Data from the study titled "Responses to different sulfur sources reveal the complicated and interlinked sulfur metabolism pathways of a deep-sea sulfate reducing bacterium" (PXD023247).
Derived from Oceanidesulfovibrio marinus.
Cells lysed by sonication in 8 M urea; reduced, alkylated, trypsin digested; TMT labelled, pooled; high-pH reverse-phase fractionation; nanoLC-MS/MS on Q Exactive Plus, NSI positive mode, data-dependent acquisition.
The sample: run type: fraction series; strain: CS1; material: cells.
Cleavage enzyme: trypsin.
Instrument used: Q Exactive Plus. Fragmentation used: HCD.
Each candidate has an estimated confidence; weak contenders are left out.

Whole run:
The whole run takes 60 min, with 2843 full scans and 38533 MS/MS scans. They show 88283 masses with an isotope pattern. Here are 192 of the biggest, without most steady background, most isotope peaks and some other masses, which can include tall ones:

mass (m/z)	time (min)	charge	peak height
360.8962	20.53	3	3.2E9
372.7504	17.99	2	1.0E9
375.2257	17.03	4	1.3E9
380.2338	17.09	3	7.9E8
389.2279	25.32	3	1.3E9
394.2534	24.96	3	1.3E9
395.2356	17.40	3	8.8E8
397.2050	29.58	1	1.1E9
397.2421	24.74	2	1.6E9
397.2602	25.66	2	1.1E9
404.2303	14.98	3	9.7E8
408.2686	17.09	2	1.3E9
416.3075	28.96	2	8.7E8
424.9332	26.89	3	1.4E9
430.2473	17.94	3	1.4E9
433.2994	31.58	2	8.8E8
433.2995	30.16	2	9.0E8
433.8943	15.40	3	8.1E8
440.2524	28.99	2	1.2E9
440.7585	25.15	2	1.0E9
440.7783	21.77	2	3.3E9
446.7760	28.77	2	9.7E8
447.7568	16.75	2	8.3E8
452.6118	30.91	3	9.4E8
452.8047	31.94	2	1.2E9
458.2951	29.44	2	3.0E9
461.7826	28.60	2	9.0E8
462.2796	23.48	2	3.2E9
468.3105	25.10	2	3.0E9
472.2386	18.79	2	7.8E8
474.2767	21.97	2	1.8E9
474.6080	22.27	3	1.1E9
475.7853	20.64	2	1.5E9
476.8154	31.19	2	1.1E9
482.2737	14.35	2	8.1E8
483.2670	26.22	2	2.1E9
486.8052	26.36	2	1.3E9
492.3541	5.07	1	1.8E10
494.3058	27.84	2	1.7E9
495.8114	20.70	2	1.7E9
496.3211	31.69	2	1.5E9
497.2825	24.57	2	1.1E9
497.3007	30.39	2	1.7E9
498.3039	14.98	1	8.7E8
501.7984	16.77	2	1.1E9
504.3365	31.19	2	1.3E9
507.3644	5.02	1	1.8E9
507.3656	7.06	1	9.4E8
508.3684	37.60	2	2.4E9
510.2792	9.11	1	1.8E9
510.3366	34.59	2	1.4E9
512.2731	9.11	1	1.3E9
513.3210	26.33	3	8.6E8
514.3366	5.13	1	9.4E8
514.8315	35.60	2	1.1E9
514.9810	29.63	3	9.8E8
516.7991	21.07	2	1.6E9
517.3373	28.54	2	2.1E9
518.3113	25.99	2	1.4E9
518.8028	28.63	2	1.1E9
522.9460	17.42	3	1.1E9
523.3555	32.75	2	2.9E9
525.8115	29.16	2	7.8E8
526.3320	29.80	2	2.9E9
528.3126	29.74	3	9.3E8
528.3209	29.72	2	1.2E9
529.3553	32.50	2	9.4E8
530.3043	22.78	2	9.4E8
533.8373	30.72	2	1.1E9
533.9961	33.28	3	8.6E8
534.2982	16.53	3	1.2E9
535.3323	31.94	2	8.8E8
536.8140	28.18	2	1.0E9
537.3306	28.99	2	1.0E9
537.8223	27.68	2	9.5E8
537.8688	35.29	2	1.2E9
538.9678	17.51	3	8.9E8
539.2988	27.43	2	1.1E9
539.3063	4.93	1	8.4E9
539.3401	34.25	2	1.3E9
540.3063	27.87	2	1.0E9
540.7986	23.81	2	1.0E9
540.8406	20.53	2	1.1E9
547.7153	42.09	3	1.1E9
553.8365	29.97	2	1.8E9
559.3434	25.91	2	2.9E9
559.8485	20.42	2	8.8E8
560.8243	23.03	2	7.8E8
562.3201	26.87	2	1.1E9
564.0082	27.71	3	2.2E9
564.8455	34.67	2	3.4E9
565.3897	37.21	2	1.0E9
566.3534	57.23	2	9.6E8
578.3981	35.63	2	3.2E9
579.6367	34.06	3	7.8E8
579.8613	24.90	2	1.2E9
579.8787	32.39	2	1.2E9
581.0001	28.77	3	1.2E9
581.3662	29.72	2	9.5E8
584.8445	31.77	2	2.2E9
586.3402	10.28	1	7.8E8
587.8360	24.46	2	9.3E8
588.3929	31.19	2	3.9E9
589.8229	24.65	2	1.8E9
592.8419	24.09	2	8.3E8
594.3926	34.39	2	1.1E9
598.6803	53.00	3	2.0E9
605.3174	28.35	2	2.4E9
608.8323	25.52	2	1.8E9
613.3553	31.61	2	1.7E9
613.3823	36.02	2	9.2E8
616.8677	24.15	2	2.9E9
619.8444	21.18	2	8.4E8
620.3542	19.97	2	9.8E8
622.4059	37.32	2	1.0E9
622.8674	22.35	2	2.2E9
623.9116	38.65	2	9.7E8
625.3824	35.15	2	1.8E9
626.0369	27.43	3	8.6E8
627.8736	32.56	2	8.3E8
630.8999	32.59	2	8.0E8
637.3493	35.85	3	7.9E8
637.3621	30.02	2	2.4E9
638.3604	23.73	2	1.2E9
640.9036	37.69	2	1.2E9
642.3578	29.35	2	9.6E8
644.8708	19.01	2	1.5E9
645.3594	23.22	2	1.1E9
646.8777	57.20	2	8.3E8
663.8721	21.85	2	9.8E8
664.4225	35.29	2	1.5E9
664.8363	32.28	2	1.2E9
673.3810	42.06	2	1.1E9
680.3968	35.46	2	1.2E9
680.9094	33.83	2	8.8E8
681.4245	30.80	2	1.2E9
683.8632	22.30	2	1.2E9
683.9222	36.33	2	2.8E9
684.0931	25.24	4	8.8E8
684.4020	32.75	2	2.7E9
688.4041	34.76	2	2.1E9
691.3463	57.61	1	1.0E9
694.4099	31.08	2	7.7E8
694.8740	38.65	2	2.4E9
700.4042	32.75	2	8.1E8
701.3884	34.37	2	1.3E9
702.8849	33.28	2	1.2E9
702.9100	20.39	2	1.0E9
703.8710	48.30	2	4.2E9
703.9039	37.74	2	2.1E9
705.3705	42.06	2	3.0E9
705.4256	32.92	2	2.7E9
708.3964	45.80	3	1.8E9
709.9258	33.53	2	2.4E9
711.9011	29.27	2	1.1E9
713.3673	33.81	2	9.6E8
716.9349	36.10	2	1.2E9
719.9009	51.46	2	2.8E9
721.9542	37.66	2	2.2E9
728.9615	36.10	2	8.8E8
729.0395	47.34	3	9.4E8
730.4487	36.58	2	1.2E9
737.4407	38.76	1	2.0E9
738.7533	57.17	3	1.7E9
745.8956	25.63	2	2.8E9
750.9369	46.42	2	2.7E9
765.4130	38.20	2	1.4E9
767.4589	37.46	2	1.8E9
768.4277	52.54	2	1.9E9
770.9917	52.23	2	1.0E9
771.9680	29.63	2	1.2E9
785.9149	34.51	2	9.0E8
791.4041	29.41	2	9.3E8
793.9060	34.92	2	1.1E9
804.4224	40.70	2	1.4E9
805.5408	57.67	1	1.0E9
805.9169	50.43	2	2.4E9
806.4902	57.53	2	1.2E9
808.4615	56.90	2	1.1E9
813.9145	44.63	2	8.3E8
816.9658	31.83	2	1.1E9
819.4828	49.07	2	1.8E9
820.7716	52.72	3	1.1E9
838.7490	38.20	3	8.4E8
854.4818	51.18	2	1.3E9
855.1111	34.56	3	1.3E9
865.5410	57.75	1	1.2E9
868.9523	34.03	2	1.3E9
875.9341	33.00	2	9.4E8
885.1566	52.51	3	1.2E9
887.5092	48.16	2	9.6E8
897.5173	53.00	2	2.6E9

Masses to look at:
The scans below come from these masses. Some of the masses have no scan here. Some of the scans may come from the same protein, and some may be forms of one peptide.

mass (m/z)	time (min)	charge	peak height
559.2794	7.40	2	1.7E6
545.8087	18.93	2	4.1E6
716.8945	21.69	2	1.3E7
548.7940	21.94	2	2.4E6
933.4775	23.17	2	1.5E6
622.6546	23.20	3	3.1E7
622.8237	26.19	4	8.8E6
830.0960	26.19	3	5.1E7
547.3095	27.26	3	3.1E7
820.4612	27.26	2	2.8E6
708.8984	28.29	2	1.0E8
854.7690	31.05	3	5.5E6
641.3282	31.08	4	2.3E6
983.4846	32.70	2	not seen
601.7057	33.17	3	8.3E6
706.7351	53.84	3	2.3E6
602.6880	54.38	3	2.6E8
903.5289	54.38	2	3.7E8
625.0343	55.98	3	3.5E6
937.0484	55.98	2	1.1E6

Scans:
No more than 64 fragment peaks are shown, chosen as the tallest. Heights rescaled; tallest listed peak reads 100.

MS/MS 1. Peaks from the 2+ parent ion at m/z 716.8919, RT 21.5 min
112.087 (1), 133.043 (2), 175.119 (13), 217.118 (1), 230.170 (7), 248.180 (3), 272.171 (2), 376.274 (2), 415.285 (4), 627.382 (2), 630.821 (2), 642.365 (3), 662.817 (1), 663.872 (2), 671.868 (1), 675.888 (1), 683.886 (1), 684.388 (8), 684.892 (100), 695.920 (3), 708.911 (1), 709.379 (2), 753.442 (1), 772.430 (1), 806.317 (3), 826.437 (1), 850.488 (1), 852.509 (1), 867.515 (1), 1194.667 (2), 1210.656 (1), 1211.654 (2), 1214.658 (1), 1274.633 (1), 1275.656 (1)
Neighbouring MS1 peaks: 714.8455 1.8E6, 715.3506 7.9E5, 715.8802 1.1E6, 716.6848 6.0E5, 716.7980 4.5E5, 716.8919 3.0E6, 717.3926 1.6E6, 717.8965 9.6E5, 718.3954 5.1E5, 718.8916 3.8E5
Fragment annotation: y1 +R = 175.119, y8 = 772.430, b6-64 = 753.442, b7-64 = 852.509, b11-64 = 1194.667, precursor-64^2 = 684.892, imm(R-17) = 112.087, whole tag = 230.170
Best candidate: [TMT6plex]-GM[Oxidation]VQGVVVGADR, toss-up, 60% / something unlisted, toss-up, 40%
Protein: Methylthioribose-1-phosphate isomerase (mtnA, A0A6P1ZH20), if the peptide is right

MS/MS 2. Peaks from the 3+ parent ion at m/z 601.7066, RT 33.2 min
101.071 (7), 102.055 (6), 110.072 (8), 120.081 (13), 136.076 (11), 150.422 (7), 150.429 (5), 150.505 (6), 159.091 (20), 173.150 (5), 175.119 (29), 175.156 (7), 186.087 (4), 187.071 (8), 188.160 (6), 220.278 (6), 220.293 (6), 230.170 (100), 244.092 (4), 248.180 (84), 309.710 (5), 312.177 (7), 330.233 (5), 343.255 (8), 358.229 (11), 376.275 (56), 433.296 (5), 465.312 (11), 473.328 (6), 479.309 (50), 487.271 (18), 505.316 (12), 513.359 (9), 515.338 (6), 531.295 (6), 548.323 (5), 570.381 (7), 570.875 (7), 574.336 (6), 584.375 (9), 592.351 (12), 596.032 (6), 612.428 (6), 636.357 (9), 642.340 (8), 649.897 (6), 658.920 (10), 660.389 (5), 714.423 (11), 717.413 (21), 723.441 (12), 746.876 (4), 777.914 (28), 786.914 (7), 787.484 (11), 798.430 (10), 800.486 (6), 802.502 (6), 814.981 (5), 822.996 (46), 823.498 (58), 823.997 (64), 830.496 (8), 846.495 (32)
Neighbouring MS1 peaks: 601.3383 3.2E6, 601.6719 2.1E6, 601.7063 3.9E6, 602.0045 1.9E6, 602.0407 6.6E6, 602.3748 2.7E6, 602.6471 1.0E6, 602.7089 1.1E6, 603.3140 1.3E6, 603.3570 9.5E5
Fragment annotation: y1 +K[TMT6plex] = 376.275, y2 +E = 505.316, y3 +M = 636.357, y5 +PL = 846.495, y7^2 +LK[TMT6plex] = 658.920, y8^2 +E = 723.441, b1 +[TMT6plex]-Q = 358.229, b2 +E = 487.271, b4^2 +LK[TMT6plex] = 479.309, b6^2 +PL = 584.375, b7^2 +M = 649.897, b8^2 +E = 714.423, a1 = 330.233, precursor-17^3 = 596.032, imm(Q) = 101.071, imm(E) = 102.055, whole tag = 230.170
Best candidate: [TMT6plex]-QELK[TMT6plex]PLMEK[TMT6plex], near certain, 99%
Protein: Dihydrodipicolinate synthase family protein (E8L03_00905, A0ABX6NAF6)

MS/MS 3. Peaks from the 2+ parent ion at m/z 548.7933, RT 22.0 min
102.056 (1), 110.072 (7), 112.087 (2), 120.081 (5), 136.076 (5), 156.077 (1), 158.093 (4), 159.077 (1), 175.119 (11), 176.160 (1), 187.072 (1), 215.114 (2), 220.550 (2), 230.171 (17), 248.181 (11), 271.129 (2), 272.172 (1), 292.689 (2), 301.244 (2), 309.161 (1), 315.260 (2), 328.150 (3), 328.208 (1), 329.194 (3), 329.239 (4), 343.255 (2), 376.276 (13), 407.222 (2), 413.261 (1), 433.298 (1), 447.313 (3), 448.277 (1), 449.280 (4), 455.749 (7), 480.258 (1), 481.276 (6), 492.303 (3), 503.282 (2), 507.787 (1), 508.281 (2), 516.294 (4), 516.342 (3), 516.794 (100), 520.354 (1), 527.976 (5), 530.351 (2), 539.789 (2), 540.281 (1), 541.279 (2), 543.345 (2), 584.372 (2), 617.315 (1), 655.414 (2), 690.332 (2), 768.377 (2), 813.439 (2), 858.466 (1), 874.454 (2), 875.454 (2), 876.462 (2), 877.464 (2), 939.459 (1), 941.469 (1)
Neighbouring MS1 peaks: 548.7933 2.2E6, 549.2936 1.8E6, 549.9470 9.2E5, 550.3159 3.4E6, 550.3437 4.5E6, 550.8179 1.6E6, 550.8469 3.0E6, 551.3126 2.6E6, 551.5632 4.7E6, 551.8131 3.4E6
Fragment annotation: y1 +R = 175.119, b1 +[TMT6plex]-L = 343.255, y1-17 = 158.093, y2-17 = 215.114, y7-64 = 690.332, b7-64 = 858.466, a1 = 315.260, precursor-64^2 = 516.794, precursor-18^2 = 539.789, precursor-17^2 = 540.281, imm(R-17) = 112.087, imm(F) = 120.081, whole tag = 230.171
Best candidate: [TMT6plex]-LGM[Oxidation]NGFGR, very likely, 90%
Protein: Glyceraldehyde-3-phosphate dehydrogenase (gap, A0A6P1ZHM0)

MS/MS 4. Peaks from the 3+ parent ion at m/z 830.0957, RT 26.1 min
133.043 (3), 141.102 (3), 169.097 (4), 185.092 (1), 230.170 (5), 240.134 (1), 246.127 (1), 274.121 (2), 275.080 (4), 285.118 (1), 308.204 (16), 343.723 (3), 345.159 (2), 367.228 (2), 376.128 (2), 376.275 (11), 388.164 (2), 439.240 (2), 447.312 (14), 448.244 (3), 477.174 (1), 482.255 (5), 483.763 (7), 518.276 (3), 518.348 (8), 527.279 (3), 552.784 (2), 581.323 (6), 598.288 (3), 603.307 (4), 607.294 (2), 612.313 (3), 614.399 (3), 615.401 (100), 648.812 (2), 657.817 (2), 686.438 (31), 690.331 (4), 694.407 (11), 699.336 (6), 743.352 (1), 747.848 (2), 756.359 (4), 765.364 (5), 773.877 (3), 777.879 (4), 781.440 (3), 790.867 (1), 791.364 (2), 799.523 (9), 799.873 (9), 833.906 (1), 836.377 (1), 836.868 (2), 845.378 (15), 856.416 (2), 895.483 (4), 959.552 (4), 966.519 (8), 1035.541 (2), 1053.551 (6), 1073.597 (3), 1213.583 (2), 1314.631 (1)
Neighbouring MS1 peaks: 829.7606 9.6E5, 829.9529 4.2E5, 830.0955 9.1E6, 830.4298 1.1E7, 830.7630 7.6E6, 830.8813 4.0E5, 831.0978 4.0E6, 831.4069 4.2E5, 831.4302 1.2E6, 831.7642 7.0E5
Fragment annotation: y1 +K[TMT6plex] = 376.275, y2 +A = 447.312, y3 +A = 518.348, y4 +P = 615.401, y4^2 = 308.204, y5 +A = 686.438, y5^2 = 343.723, y6 +L = 799.523, y7 +C[Carbamidomethyl] = 959.552, y8 +N = 1073.597, b1 +[TMT6plex]-H = 367.228, b2 +D = 482.255, b3 +V = 581.323, b4 +I = 694.407, b5 +S = 781.440, b6 +N = 895.483, b6^2 = 448.244, b7 +A = 966.519, b7^2 = 483.763, b8 +S = 1053.551, b8^2 = 527.279, b9 +C[Carbamidomethyl] = 1213.583, b9^2 = 607.294, b10 +T = 1314.631, b10^2 = 657.817, b12^2 +TN = 765.364, b13^2 +C[Carbamidomethyl] = 845.378, b6-18^2 = 439.240, b8-18 = 1035.541, b8-18^2 = 518.276, b9-18^2 = 598.288, b10-18^2 = 648.812, b11-18^2 = 699.336, b12-18^2 = 756.359, b13-18^2 = 836.377, b13-17^2 = 836.868, int AP-28 = 141.102, int AP = 169.097, int APA = 240.134, int C[Carbamidomethyl]L-28 = 246.127, int C[Carbamidomethyl]L = 274.121, int NC[Carbamidomethyl] = 275.080, int C[Carbamidomethyl]LA = 345.159, int TNC[Carbamidomethyl] = 376.128, int NC[Carbamidomethyl]L = 388.164, int C[Carbamidomethyl]TTN = 477.174, imm(C(cam)) = 133.043, whole tag = 230.170
Best candidate: [TMT6plex]-HDVISNASC[Carbamidomethyl]TTNC[Carbamidomethyl]LAPAAK[TMT6plex], near certain, 99%
Protein: Glyceraldehyde-3-phosphate dehydrogenase (gap, A0A6P1ZHM0)

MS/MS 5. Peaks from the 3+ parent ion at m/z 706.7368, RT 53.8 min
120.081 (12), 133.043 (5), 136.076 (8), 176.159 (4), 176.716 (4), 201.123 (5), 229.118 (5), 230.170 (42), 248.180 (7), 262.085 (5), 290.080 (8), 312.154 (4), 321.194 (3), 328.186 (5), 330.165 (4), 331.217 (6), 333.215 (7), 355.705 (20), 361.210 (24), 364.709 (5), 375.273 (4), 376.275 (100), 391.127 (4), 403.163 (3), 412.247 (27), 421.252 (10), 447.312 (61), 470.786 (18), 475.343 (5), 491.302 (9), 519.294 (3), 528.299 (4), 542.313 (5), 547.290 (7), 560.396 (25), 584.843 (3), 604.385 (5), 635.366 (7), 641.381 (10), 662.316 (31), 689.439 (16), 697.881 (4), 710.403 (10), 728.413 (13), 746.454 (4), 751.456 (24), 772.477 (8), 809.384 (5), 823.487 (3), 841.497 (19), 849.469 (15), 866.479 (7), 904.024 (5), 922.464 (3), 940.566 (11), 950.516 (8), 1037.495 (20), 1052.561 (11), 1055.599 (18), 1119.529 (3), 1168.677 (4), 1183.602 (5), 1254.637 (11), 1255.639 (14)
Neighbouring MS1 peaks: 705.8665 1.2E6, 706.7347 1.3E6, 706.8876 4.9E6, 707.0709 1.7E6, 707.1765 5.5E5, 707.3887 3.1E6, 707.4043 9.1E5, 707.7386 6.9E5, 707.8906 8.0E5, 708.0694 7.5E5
Fragment annotation: y1 +K[TMT6plex] = 376.275, y2 +A = 447.312, y3 +L = 560.396, y4 +E = 689.439, y5 +C[Carbamidomethyl] = 849.469, y6 +T = 950.516, b1 +[TMT6plex]-T = 331.217, b3 +PN = 542.313, b4 +V = 641.381, b5 +S = 728.413, b6 +L = 841.497, b7 +V = 940.566, b8 +D = 1055.599, b9 +L = 1168.677, b5-18 = 710.403, b6-18 = 823.487, int SL = 201.123, int DL = 229.118, int TC[Carbamidomethyl] = 262.085, int C[Carbamidomethyl]E = 290.080, int DLT-18 = 312.154, int LVD = 328.186, int DLT = 330.165, int TC[Carbamidomethyl]E = 391.127, int C[Carbamidomethyl]EL = 403.163, imm(C(cam)) = 133.043, whole tag = 230.170
Best candidate: [TMT6plex]-TPNVSLVDLTC[Carbamidomethyl]ELAK[TMT6plex], near certain, 99%
Protein: Glyceraldehyde-3-phosphate dehydrogenase (gap, A0A6P1ZHM0)

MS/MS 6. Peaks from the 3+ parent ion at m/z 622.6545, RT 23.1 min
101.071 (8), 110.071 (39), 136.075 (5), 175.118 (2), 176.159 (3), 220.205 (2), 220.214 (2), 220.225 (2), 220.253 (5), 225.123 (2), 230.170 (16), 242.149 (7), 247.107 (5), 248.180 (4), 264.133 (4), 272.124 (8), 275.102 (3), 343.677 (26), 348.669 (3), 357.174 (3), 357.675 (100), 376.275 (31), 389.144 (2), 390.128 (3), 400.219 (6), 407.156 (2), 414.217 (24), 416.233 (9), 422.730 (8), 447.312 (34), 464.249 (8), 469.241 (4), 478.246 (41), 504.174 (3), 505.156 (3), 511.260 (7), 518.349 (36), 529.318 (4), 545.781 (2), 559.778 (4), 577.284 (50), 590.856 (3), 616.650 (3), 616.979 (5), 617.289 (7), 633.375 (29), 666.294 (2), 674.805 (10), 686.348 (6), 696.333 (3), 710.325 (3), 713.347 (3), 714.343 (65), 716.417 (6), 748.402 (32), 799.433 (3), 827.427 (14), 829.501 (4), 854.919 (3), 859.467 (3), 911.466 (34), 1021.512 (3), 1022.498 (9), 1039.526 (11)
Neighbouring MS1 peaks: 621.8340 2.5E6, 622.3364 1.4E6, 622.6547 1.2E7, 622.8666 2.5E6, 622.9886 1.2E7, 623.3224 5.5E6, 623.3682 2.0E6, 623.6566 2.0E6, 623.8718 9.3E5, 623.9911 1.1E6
Fragment annotation: y1 +K[TMT6plex] = 376.275, y2 +A = 447.312, y3 +A = 518.349, y4 +D = 633.375, y5 +D = 748.402, y6 +Y = 911.466, y7 +Q = 1039.526, b3 +[TMT6plex]-MTD = 577.284, b4 +H = 714.343, b4^2 = 357.675, b5 +I = 827.427, b5^2 = 414.217, b6^2 +Q = 478.246, b7^2 +Y = 559.778, b8^2 +D = 617.289, b9^2 +D = 674.805, b10^2 +A = 710.325, y7-18 = 1021.512, y7-17 = 1022.498, y7-18^2 = 511.260, b4-18 = 696.333, b4-18^2 = 348.669, b6-18^2 = 469.241, b9-17^2 = 666.294, a4 = 686.348, a5 = 799.433, precursor-18^3 = 616.650, precursor-17^3 = 616.979, int IQ = 242.149, int QYD = 407.156, imm(Q) = 101.071, imm(H) = 110.071, imm(Y) = 136.075, whole tag = 230.170
Best candidate: [TMT6plex]-MTDHIQYDDAAK[TMT6plex], near certain, 99%
Protein: Methylthioribose-1-phosphate isomerase (mtnA, A0A6P1ZH20)

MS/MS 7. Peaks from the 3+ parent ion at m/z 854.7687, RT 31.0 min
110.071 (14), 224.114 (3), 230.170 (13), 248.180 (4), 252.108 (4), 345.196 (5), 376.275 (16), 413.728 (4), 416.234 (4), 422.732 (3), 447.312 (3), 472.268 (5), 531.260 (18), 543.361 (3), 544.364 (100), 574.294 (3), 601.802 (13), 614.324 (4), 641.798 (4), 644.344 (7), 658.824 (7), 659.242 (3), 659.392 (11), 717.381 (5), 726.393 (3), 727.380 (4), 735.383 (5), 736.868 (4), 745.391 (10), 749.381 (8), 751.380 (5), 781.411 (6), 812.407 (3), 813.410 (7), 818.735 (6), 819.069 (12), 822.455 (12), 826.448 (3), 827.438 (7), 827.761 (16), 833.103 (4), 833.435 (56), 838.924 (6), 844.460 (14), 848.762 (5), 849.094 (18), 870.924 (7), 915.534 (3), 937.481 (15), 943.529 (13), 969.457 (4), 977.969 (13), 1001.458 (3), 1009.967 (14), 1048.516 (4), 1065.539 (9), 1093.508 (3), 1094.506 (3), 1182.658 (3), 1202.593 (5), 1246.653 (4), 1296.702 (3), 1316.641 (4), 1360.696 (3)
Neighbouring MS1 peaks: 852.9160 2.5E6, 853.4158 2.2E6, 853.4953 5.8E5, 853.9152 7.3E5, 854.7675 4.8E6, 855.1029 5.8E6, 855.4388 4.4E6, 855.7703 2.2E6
Fragment annotation: y1 +K[TMT6plex] = 376.275, y2 +A = 447.312, y3 +P = 544.364, y4 +D = 659.392, y5 +Y = 822.455, y6 +D = 937.481, y7 +Q = 1065.539, y8 +H = 1202.593, y8^2 = 601.802, y9 +N = 1316.641, y9^2 = 658.824, y11^2 +GV = 736.868, b1 +[TMT6plex]-D = 345.196, b2 +A = 416.234, b3 +D = 531.260, b4 +I = 644.344, b5 +T = 745.391, b6 +V = 844.460, b7 +V = 943.529, b10 +M[Oxidation]GV = 1246.653, b11 +N = 1360.696, b12^2 +H = 749.381, b13^2 +Q = 813.410, b14^2 +D = 870.924, b16^2 +YD = 1009.967, y7-17 = 1048.516, b5-18 = 727.380, b6-18 = 826.448, b10-64 = 1182.658, b11-64 = 1296.702, b16-17^2 = 1001.458, a7 = 915.534, precursor-64^3 = 833.435, precursor-18^3 = 848.762, precursor-17^3 = 849.094, int NH-28 = 224.114, int NH = 252.108, imm(H) = 110.071, whole tag = 230.170
Best candidate: [TMT6plex]-DADITVVM[Oxidation]GVNHQDYDPAK[TMT6plex], near certain, 99%
Protein: Glyceraldehyde-3-phosphate dehydrogenase (gap, A0A6P1ZHM0)

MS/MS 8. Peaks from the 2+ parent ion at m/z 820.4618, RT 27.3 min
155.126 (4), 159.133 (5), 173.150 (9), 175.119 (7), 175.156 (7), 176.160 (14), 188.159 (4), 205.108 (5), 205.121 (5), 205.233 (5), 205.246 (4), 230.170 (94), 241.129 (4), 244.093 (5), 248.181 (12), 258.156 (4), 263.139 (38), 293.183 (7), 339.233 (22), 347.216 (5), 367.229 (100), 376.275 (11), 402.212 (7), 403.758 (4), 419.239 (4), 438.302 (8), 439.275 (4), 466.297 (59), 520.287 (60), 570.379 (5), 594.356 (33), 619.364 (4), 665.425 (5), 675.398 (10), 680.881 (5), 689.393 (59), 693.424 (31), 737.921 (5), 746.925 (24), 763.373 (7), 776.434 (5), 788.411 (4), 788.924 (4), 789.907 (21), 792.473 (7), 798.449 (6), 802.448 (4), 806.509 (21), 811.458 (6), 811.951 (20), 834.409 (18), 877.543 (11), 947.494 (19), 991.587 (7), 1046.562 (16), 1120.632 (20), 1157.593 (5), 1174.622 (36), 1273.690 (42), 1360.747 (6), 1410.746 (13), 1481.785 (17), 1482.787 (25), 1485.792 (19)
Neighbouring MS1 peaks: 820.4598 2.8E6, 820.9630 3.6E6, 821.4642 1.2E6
Fragment annotation: y2 +PF = 263.139, y3 +R = 419.239, y4 +T = 520.287, y6 +NE = 763.373, y7 +A = 834.409, y8 +I = 947.494, y9 +V = 1046.562, y10 +Q = 1174.622, y11 +V = 1273.690, b1 +[TMT6plex]-H = 367.229, b2 +V = 466.297, b3 +Q = 594.356, b4 +V = 693.424, b5 +I = 806.509, b6 +A = 877.543, b6^2 = 439.275, b7 +N = 991.587, b8 +E = 1120.632, b10^2 +TR = 689.393, b11^2 +P = 737.921, y3-17 = 402.212, y10-17 = 1157.593, b10-17 = 1360.747, b10-17^2 = 680.881, a1 = 339.233, a2 = 438.302, a4 = 665.425, precursor-18^2 = 811.458, precursor-17^2 = 811.951, int NE = 244.093, int TR = 258.156, whole tag = 230.170
Best candidate: [TMT6plex]-HVQVIANETRPF, near certain, 99%
Protein: Methylthioribose-1-phosphate isomerase (mtnA, A0A6P1ZH20)

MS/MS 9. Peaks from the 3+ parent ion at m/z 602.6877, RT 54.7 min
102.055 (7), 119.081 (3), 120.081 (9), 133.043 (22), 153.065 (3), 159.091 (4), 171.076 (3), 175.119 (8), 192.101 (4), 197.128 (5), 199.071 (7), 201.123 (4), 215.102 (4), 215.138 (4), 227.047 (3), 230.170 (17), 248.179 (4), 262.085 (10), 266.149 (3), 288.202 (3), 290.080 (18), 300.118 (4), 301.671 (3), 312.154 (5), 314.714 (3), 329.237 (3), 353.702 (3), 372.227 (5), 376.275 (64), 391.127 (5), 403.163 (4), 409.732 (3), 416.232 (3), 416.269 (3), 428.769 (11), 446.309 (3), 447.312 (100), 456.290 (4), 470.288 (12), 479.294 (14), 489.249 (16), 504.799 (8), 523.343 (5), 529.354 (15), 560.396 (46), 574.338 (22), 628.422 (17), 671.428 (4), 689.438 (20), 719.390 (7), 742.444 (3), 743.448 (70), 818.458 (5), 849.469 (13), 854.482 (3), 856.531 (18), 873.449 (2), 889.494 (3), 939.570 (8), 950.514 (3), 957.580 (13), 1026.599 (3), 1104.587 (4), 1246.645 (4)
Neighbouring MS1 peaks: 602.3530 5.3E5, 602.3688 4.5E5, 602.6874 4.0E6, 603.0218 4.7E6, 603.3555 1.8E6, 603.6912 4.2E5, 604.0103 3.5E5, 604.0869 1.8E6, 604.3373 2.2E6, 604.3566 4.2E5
Against scan 5, the neutral mass is about 312.15 Da lighter. Recurring here: that scan's y1, y2, y3, y4, y5 and y6. Shifted by that mass: scan 5's b4 to 329.237 (b1 here), b5 to 416.269 (b2 here), b6 to 529.354 (b3 here), b7 to 628.422 (b4 here), b8 to 743.448 (b5 here).
Fragment annotation: y1 +K[TMT6plex] = 376.275, y2 +A = 447.312, y3 +L = 560.396, y4 +E = 689.438, y5 +C[Carbamidomethyl] = 849.469, y6 +T = 950.514, b1 +[TMT6plex]-V = 329.237, b2 +S = 416.269, b3 +L = 529.354, b4 +V = 628.422, b5 +D = 743.448, b6 +L = 856.531, b7 +T = 957.580, b9 +C[Carbamidomethyl]E = 1246.645, y4-18 = 671.428, y5-18^2 = 416.232, b7-18 = 939.570, int LT-18 = 197.128, int SL = 201.123, int VD = 215.102, int LT = 215.138, int TC[Carbamidomethyl] = 262.085, int C[Carbamidomethyl]E = 290.080, int TC[Carbamidomethyl]E = 391.127, int C[Carbamidomethyl]EL = 403.163, imm(E) = 102.055, imm(C(cam)) = 133.043, whole tag = 230.170
Best candidate: [TMT6plex]-VSLVDLTC[Carbamidomethyl]ELAK[TMT6plex], near certain, 99%
Protein: Glyceraldehyde-3-phosphate dehydrogenase (gap, A0A6P1ZHM0)

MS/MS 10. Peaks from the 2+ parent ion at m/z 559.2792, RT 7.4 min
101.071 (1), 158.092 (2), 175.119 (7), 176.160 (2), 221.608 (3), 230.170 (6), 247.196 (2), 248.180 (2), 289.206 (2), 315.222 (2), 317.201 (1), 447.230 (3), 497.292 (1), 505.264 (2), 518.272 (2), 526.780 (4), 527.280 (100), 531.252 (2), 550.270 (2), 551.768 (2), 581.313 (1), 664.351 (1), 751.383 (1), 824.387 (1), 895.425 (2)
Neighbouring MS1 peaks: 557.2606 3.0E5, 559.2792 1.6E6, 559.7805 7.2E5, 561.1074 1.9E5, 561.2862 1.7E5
Fragment annotation: y1 +R = 175.119, b1 +[TMT6plex]-S = 317.201, b3 +YT = 581.313, y1-17 = 158.092, b4-64 = 664.351, b5-64 = 751.383, a1 = 289.206, precursor-64^2 = 527.280, precursor-18^2 = 550.270, imm(Q) = 101.071, whole tag = 230.170
Best candidate: [TMT6plex]-SYTM[Oxidation]SQR, toss-up, 55% / something unlisted, toss-up, 45%
Protein: Glyceraldehyde-3-phosphate dehydrogenase (gap, A0A6P1ZHM0), if the peptide is right

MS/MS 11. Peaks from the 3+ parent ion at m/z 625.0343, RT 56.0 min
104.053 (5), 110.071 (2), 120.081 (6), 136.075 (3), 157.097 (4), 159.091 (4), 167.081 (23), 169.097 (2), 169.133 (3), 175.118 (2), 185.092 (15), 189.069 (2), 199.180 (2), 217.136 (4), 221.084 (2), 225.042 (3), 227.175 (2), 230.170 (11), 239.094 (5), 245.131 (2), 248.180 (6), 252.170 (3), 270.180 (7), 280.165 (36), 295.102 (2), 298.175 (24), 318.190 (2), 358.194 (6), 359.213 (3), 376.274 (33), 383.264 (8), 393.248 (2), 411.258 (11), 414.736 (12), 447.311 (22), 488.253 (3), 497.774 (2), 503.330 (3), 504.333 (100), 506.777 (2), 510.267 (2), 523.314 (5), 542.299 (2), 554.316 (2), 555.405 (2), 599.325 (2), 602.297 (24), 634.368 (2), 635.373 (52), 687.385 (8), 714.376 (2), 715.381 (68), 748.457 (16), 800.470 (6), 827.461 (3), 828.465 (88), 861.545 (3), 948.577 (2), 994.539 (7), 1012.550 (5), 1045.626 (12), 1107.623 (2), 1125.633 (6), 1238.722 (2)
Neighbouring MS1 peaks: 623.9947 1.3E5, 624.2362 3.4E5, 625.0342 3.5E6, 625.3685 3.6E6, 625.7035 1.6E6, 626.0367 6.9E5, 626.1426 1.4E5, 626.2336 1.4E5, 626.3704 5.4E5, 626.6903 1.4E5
Fragment annotation: y1 +K[TMT6plex] = 376.274, y2 +A = 447.311, y3 +G = 504.333, y4 +M = 635.373, y4^2 = 318.190, y5 +L = 748.457, y6 +L = 861.545, y7 +S = 948.577, y8 +P = 1045.626, y8^2 = 523.314, b1 +[TMT6plex]-E = 359.213, b2 +E = 488.253, b3 +N = 602.297, b4 +L = 715.381, b5 +I = 828.465, b7 +PS = 1012.550, b8 +L = 1125.633, b9 +L = 1238.722, b7-18 = 994.539, b8-18 = 1107.623, a4 = 687.385, a5 = 800.470, int PS-28 = 157.097, int PS-18 = 167.081, int PS = 185.092, int MG = 189.069, int LI-28 = 199.180, int LM-28 = 217.136, int LI = 227.175, int LM = 245.131, int IPS-18 = 280.165, int IPS = 298.175, int LIPS = 411.258, int PSLLM = 542.299, imm(M) = 104.053, whole tag = 230.170
Best candidate: [TMT6plex]-EENLIPSLLMGAK[TMT6plex], near certain, 99%
Protein: Dihydrodipicolinate synthase family protein (E8L03_00905, A0ABX6NAF6)

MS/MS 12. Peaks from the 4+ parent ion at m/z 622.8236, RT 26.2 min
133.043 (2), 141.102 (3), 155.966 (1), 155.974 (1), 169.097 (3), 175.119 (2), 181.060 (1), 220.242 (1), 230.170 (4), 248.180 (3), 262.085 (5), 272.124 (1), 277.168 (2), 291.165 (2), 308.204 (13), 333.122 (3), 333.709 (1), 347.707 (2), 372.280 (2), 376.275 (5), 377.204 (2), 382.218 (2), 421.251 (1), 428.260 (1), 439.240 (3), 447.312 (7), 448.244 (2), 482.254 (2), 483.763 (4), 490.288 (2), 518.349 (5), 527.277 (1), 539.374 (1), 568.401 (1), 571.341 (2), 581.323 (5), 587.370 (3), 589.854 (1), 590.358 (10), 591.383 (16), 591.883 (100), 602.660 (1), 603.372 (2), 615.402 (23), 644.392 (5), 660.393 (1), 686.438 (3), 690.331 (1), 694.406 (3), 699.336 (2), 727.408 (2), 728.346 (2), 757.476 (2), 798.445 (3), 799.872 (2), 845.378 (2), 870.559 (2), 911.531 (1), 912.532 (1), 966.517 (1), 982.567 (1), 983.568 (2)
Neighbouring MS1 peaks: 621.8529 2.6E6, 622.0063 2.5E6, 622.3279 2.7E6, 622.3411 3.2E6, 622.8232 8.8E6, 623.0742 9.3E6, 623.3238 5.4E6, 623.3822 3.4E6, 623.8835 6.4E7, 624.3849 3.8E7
Same neutral mass as scan 4, in a different charge state and at about the same time. Shared peaks include scan 4's b8^2, b13^2, y1, y2, y3, y4, y4^2 and y5.
Fragment annotation: y1 +K[TMT6plex] = 376.275, y2 +A = 447.312, y3 +A = 518.349, y4 +P = 615.402, y4^2 = 308.204, y5 +A = 686.438, b2 +[TMT6plex]-HD = 482.254, b3 +V = 581.323, b3^2 = 291.165, b4 +I = 694.406, b4^2 = 347.707, b6^2 +SN = 448.244, b7 +A = 966.517, b7^2 = 483.763, b8^2 +S = 527.277, b13^2 = 845.378, b5-18^2 = 382.218, b6-18^2 = 439.240, b11-18^2 = 699.336, imm(C(cam)) = 133.043, whole tag = 230.170
Best candidate: [TMT6plex]-HDVISNASC[Carbamidomethyl]TTNC[Carbamidomethyl]LAPAAK[TMT6plex], near certain, 99%
Protein: Glyceraldehyde-3-phosphate dehydrogenase (gap, A0A6P1ZHM0)

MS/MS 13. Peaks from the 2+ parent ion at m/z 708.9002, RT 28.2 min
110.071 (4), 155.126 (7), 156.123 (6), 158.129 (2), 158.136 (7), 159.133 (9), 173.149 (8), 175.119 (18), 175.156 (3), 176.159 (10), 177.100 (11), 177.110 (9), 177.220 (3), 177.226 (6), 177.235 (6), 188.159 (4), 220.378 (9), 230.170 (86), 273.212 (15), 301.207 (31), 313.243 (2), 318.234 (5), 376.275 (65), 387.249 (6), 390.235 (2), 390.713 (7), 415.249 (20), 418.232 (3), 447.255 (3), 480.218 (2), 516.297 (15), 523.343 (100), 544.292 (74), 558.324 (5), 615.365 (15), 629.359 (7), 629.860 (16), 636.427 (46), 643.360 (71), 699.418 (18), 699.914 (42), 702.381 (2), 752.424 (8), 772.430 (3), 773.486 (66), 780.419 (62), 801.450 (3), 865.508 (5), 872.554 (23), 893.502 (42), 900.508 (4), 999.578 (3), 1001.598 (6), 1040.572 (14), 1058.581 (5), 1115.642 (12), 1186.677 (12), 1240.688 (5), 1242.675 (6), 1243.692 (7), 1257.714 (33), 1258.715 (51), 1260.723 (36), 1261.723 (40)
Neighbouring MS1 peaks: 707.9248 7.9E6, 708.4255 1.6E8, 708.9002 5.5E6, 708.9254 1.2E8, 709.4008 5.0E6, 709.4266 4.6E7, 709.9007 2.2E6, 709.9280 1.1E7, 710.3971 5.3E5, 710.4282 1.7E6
Fragment annotation: y1 +R = 175.119, y8 = 772.430, b2 +[TMT6plex]-GM = 418.232, b5 +VQG = 702.381, b6 +V = 801.450, b8 +VV = 999.578, b11 +GAD = 1242.675, a2 = 390.235, whole tag = 230.170
Best candidate: [TMT6plex]-GMVQGVVVGADR, very likely, 90%
Protein: Methylthioribose-1-phosphate isomerase (mtnA, A0A6P1ZH20)
Likely co-fragmented peptide: [TMT6plex]-ANEVHIFK[TMT6plex] (2+, m/z 708.42): y1 = 376.275, b2 = 415.249, y2 = 523.343, b3 = 544.292, y3 = 636.427, b4 = 643.360, y4 = 773.486, b5 = 780.419, y5 = 872.554, b6 = 893.502, y6 = 1001.598, b7 = 1040.572, y7 = 1115.642

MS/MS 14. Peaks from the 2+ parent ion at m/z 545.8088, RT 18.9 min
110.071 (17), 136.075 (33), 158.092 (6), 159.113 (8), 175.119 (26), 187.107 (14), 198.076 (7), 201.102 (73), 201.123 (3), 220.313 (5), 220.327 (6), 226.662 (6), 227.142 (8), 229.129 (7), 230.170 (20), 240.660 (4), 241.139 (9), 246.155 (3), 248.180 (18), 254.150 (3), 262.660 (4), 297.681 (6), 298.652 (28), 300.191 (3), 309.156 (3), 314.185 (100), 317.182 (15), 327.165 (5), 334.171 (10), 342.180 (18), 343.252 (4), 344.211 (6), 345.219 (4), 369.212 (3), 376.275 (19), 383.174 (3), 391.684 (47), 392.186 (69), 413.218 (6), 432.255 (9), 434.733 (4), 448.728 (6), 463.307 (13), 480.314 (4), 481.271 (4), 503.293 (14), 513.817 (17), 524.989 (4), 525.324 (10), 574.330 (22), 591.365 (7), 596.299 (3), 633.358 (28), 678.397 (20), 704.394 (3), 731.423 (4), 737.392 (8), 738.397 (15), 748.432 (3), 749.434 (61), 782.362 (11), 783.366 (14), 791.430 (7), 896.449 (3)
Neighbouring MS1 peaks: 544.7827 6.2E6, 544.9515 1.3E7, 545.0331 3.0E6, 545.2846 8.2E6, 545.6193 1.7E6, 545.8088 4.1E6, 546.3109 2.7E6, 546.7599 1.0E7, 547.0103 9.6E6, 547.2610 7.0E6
Fragment annotation: y1 +K[TMT6plex] = 376.275, y3 +PC[Carbamidomethyl] = 633.358, y4 +A = 704.394, y5 +S = 791.430, b2 +SV = 187.107, b3 +I = 300.191, b4-18 = 369.212, a2 = 159.113, whole tag = 230.170
Best candidate: SVISAPC[Carbamidomethyl]K[TMT6plex], likely, 75% / something unlisted, long shot, 25%
Protein: Glyceraldehyde-3-phosphate dehydrogenase (gap, A0A6P1ZHM0), if the peptide is right

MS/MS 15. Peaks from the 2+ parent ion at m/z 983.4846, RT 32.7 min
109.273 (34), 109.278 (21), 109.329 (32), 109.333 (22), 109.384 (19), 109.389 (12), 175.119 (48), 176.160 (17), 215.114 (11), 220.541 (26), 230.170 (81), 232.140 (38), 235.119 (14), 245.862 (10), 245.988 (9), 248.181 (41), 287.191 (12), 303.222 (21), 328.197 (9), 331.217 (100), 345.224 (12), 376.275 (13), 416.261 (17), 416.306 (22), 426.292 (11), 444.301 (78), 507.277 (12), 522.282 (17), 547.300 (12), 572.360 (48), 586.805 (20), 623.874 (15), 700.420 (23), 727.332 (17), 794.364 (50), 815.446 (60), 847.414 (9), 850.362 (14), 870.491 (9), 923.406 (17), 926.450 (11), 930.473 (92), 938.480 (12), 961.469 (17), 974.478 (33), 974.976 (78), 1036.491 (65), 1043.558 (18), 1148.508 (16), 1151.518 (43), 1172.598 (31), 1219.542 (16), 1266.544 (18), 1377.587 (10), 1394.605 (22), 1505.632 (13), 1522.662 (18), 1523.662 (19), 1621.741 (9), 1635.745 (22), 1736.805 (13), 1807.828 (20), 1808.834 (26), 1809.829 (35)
Fragment annotation: y1 +R = 175.119, y2 +G = 232.140, y3 +I = 345.224, y4 +A = 416.261, y5 +M = 547.300, y7 +SC[Carbamidomethyl] = 794.364, y8 +E = 923.406, y9 +I = 1036.491, y10 +D = 1151.518, y11 +D = 1266.544, y12 +Q = 1394.605, y13 +Q = 1522.662, y14 +I = 1635.745, b1 +[TMT6plex]-T = 331.217, b2 +I = 444.301, b3 +Q = 572.360, b4 +Q = 700.420, b5 +D = 815.446, b6 +D = 930.473, b7 +I = 1043.558, b8 +E = 1172.598, b12 = 1621.741, y2-17 = 215.114, y3-17 = 328.197, y12-17 = 1377.587, y13-17 = 1505.632, b2-18 = 426.292, a1 = 303.222, a2 = 416.306, precursor-18^2 = 974.478, precursor-17^2 = 974.976, whole tag = 230.170, y13+i = 1523.662
Best candidate: [TMT6plex]-TIQQDDIESC[Carbamidomethyl]MAIGR, near certain, 99%
Protein: Methylthioribose-1-phosphate isomerase (mtnA, A0A6P1ZH20)

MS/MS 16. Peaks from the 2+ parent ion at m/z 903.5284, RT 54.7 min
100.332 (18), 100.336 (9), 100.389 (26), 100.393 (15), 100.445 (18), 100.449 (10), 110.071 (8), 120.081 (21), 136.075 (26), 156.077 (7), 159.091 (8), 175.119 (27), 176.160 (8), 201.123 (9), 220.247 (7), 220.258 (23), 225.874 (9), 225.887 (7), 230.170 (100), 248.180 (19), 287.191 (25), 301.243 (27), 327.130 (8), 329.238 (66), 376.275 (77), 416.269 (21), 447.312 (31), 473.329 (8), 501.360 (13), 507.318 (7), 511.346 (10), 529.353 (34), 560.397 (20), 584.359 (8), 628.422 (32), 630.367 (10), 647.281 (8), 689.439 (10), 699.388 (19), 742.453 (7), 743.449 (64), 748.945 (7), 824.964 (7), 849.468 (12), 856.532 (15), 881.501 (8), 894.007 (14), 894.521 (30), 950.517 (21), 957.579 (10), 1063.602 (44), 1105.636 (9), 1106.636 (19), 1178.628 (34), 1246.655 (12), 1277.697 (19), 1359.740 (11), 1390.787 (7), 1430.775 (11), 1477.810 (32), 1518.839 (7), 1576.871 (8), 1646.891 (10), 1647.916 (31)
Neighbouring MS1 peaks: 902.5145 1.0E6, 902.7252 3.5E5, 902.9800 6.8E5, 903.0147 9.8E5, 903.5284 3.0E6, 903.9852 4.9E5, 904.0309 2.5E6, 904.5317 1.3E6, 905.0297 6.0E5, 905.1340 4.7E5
The same neutral mass as scan 9, at another charge and at about the same time. Recurring here: that scan's b7, b9, y1, y2, y3, y4, y5 and y6.
Fragment annotation: y1 +K[TMT6plex] = 376.275, y2 +A = 447.312, y3 +L = 560.397, y4 +E = 689.439, y5 +C[Carbamidomethyl] = 849.468, y6 +T = 950.517, y7 +L = 1063.602, y8 +D = 1178.628, y9 +V = 1277.697, y10 +L = 1390.787, y11 +S = 1477.810, b1 +[TMT6plex]-V = 329.238, b2 +S = 416.269, b3 +L = 529.353, b4 +V = 628.422, b5 +D = 743.449, b6 +L = 856.532, b7 +T = 957.579, b9 +C[Carbamidomethyl]E = 1246.655, b10 +L = 1359.740, b11 +A = 1430.775, b3-18 = 511.346, a1 = 301.243, a3 = 501.360, precursor-18^2 = 894.521, int SL = 201.123, whole tag = 230.170
Best candidate: [TMT6plex]-VSLVDLTC[Carbamidomethyl]ELAK[TMT6plex], near certain, 99%
Protein: Glyceraldehyde-3-phosphate dehydrogenase (gap, A0A6P1ZHM0)

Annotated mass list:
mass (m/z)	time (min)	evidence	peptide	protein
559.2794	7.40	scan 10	[TMT6plex]-SYTM[Oxidation]SQR (uncertain)	gap, if the peptide is right
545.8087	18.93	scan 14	SVISAPC[Carbamidomethyl]K[TMT6plex] (uncertain)	gap, if the peptide is right
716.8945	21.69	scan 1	[TMT6plex]-GM[Oxidation]VQGVVVGADR (uncertain)	mtnA, if the peptide is right
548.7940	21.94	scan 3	[TMT6plex]-LGM[Oxidation]NGFGR	gap
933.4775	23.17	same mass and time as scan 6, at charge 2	[TMT6plex]-MTDHIQYDDAAK[TMT6plex]	mtnA
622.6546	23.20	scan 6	[TMT6plex]-MTDHIQYDDAAK[TMT6plex]	mtnA
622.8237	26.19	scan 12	[TMT6plex]-HDVISNASC[Carbamidomethyl]TTNC[Carbamidomethyl]LAPAAK[TMT6plex]	gap
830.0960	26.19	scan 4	[TMT6plex]-HDVISNASC[Carbamidomethyl]TTNC[Carbamidomethyl]LAPAAK[TMT6plex]	gap
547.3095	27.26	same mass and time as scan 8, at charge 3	[TMT6plex]-HVQVIANETRPF	mtnA
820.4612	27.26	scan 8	[TMT6plex]-HVQVIANETRPF	mtnA
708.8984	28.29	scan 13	[TMT6plex]-GMVQGVVVGADR	mtnA
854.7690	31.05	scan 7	[TMT6plex]-DADITVVM[Oxidation]GVNHQDYDPAK[TMT6plex]	gap
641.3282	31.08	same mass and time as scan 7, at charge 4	[TMT6plex]-DADITVVM[Oxidation]GVNHQDYDPAK[TMT6plex]	gap
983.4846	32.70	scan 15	[TMT6plex]-TIQQDDIESC[Carbamidomethyl]MAIGR	mtnA
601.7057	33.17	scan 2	[TMT6plex]-QELK[TMT6plex]PLMEK[TMT6plex]	Dihydrodipicolinate synthase family protein (A0ABX6NAF6)
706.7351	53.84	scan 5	[TMT6plex]-TPNVSLVDLTC[Carbamidomethyl]ELAK[TMT6plex]	gap
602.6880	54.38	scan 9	[TMT6plex]-VSLVDLTC[Carbamidomethyl]ELAK[TMT6plex]	gap
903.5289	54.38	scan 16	[TMT6plex]-VSLVDLTC[Carbamidomethyl]ELAK[TMT6plex]	gap
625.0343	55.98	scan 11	[TMT6plex]-EENLIPSLLMGAK[TMT6plex]	Dihydrodipicolinate synthase family protein (A0ABX6NAF6)
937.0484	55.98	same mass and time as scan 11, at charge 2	[TMT6plex]-EENLIPSLLMGAK[TMT6plex]	Dihydrodipicolinate synthase family protein (A0ABX6NAF6)

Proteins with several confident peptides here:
- Scans 2 and 11: 2 peptides of Dihydrodipicolinate synthase family protein (E8L03_00905, A0ABX6NAF6). These scans cover residues 192-204 and 287-295 of its 305 residues.
- Scans 3, 4, 5, 7, 9, 12 and 16: 5 peptides of Glyceraldehyde-3-phosphate dehydrogenase (gap, A0A6P1ZHM0). These scans cover residues 5-12, 123-160 and 234-248 of its 332 residues. Scans 10 and 14 may belong here too.
- Scans 6, 8, 13 and 15: 4 peptides of Methylthioribose-1-phosphate isomerase (mtnA, A0A6P1ZH20). These scans cover residues 1-12, 130-144, 186-197 and 230-241 of its 352 residues. Scan 1 may belong here too.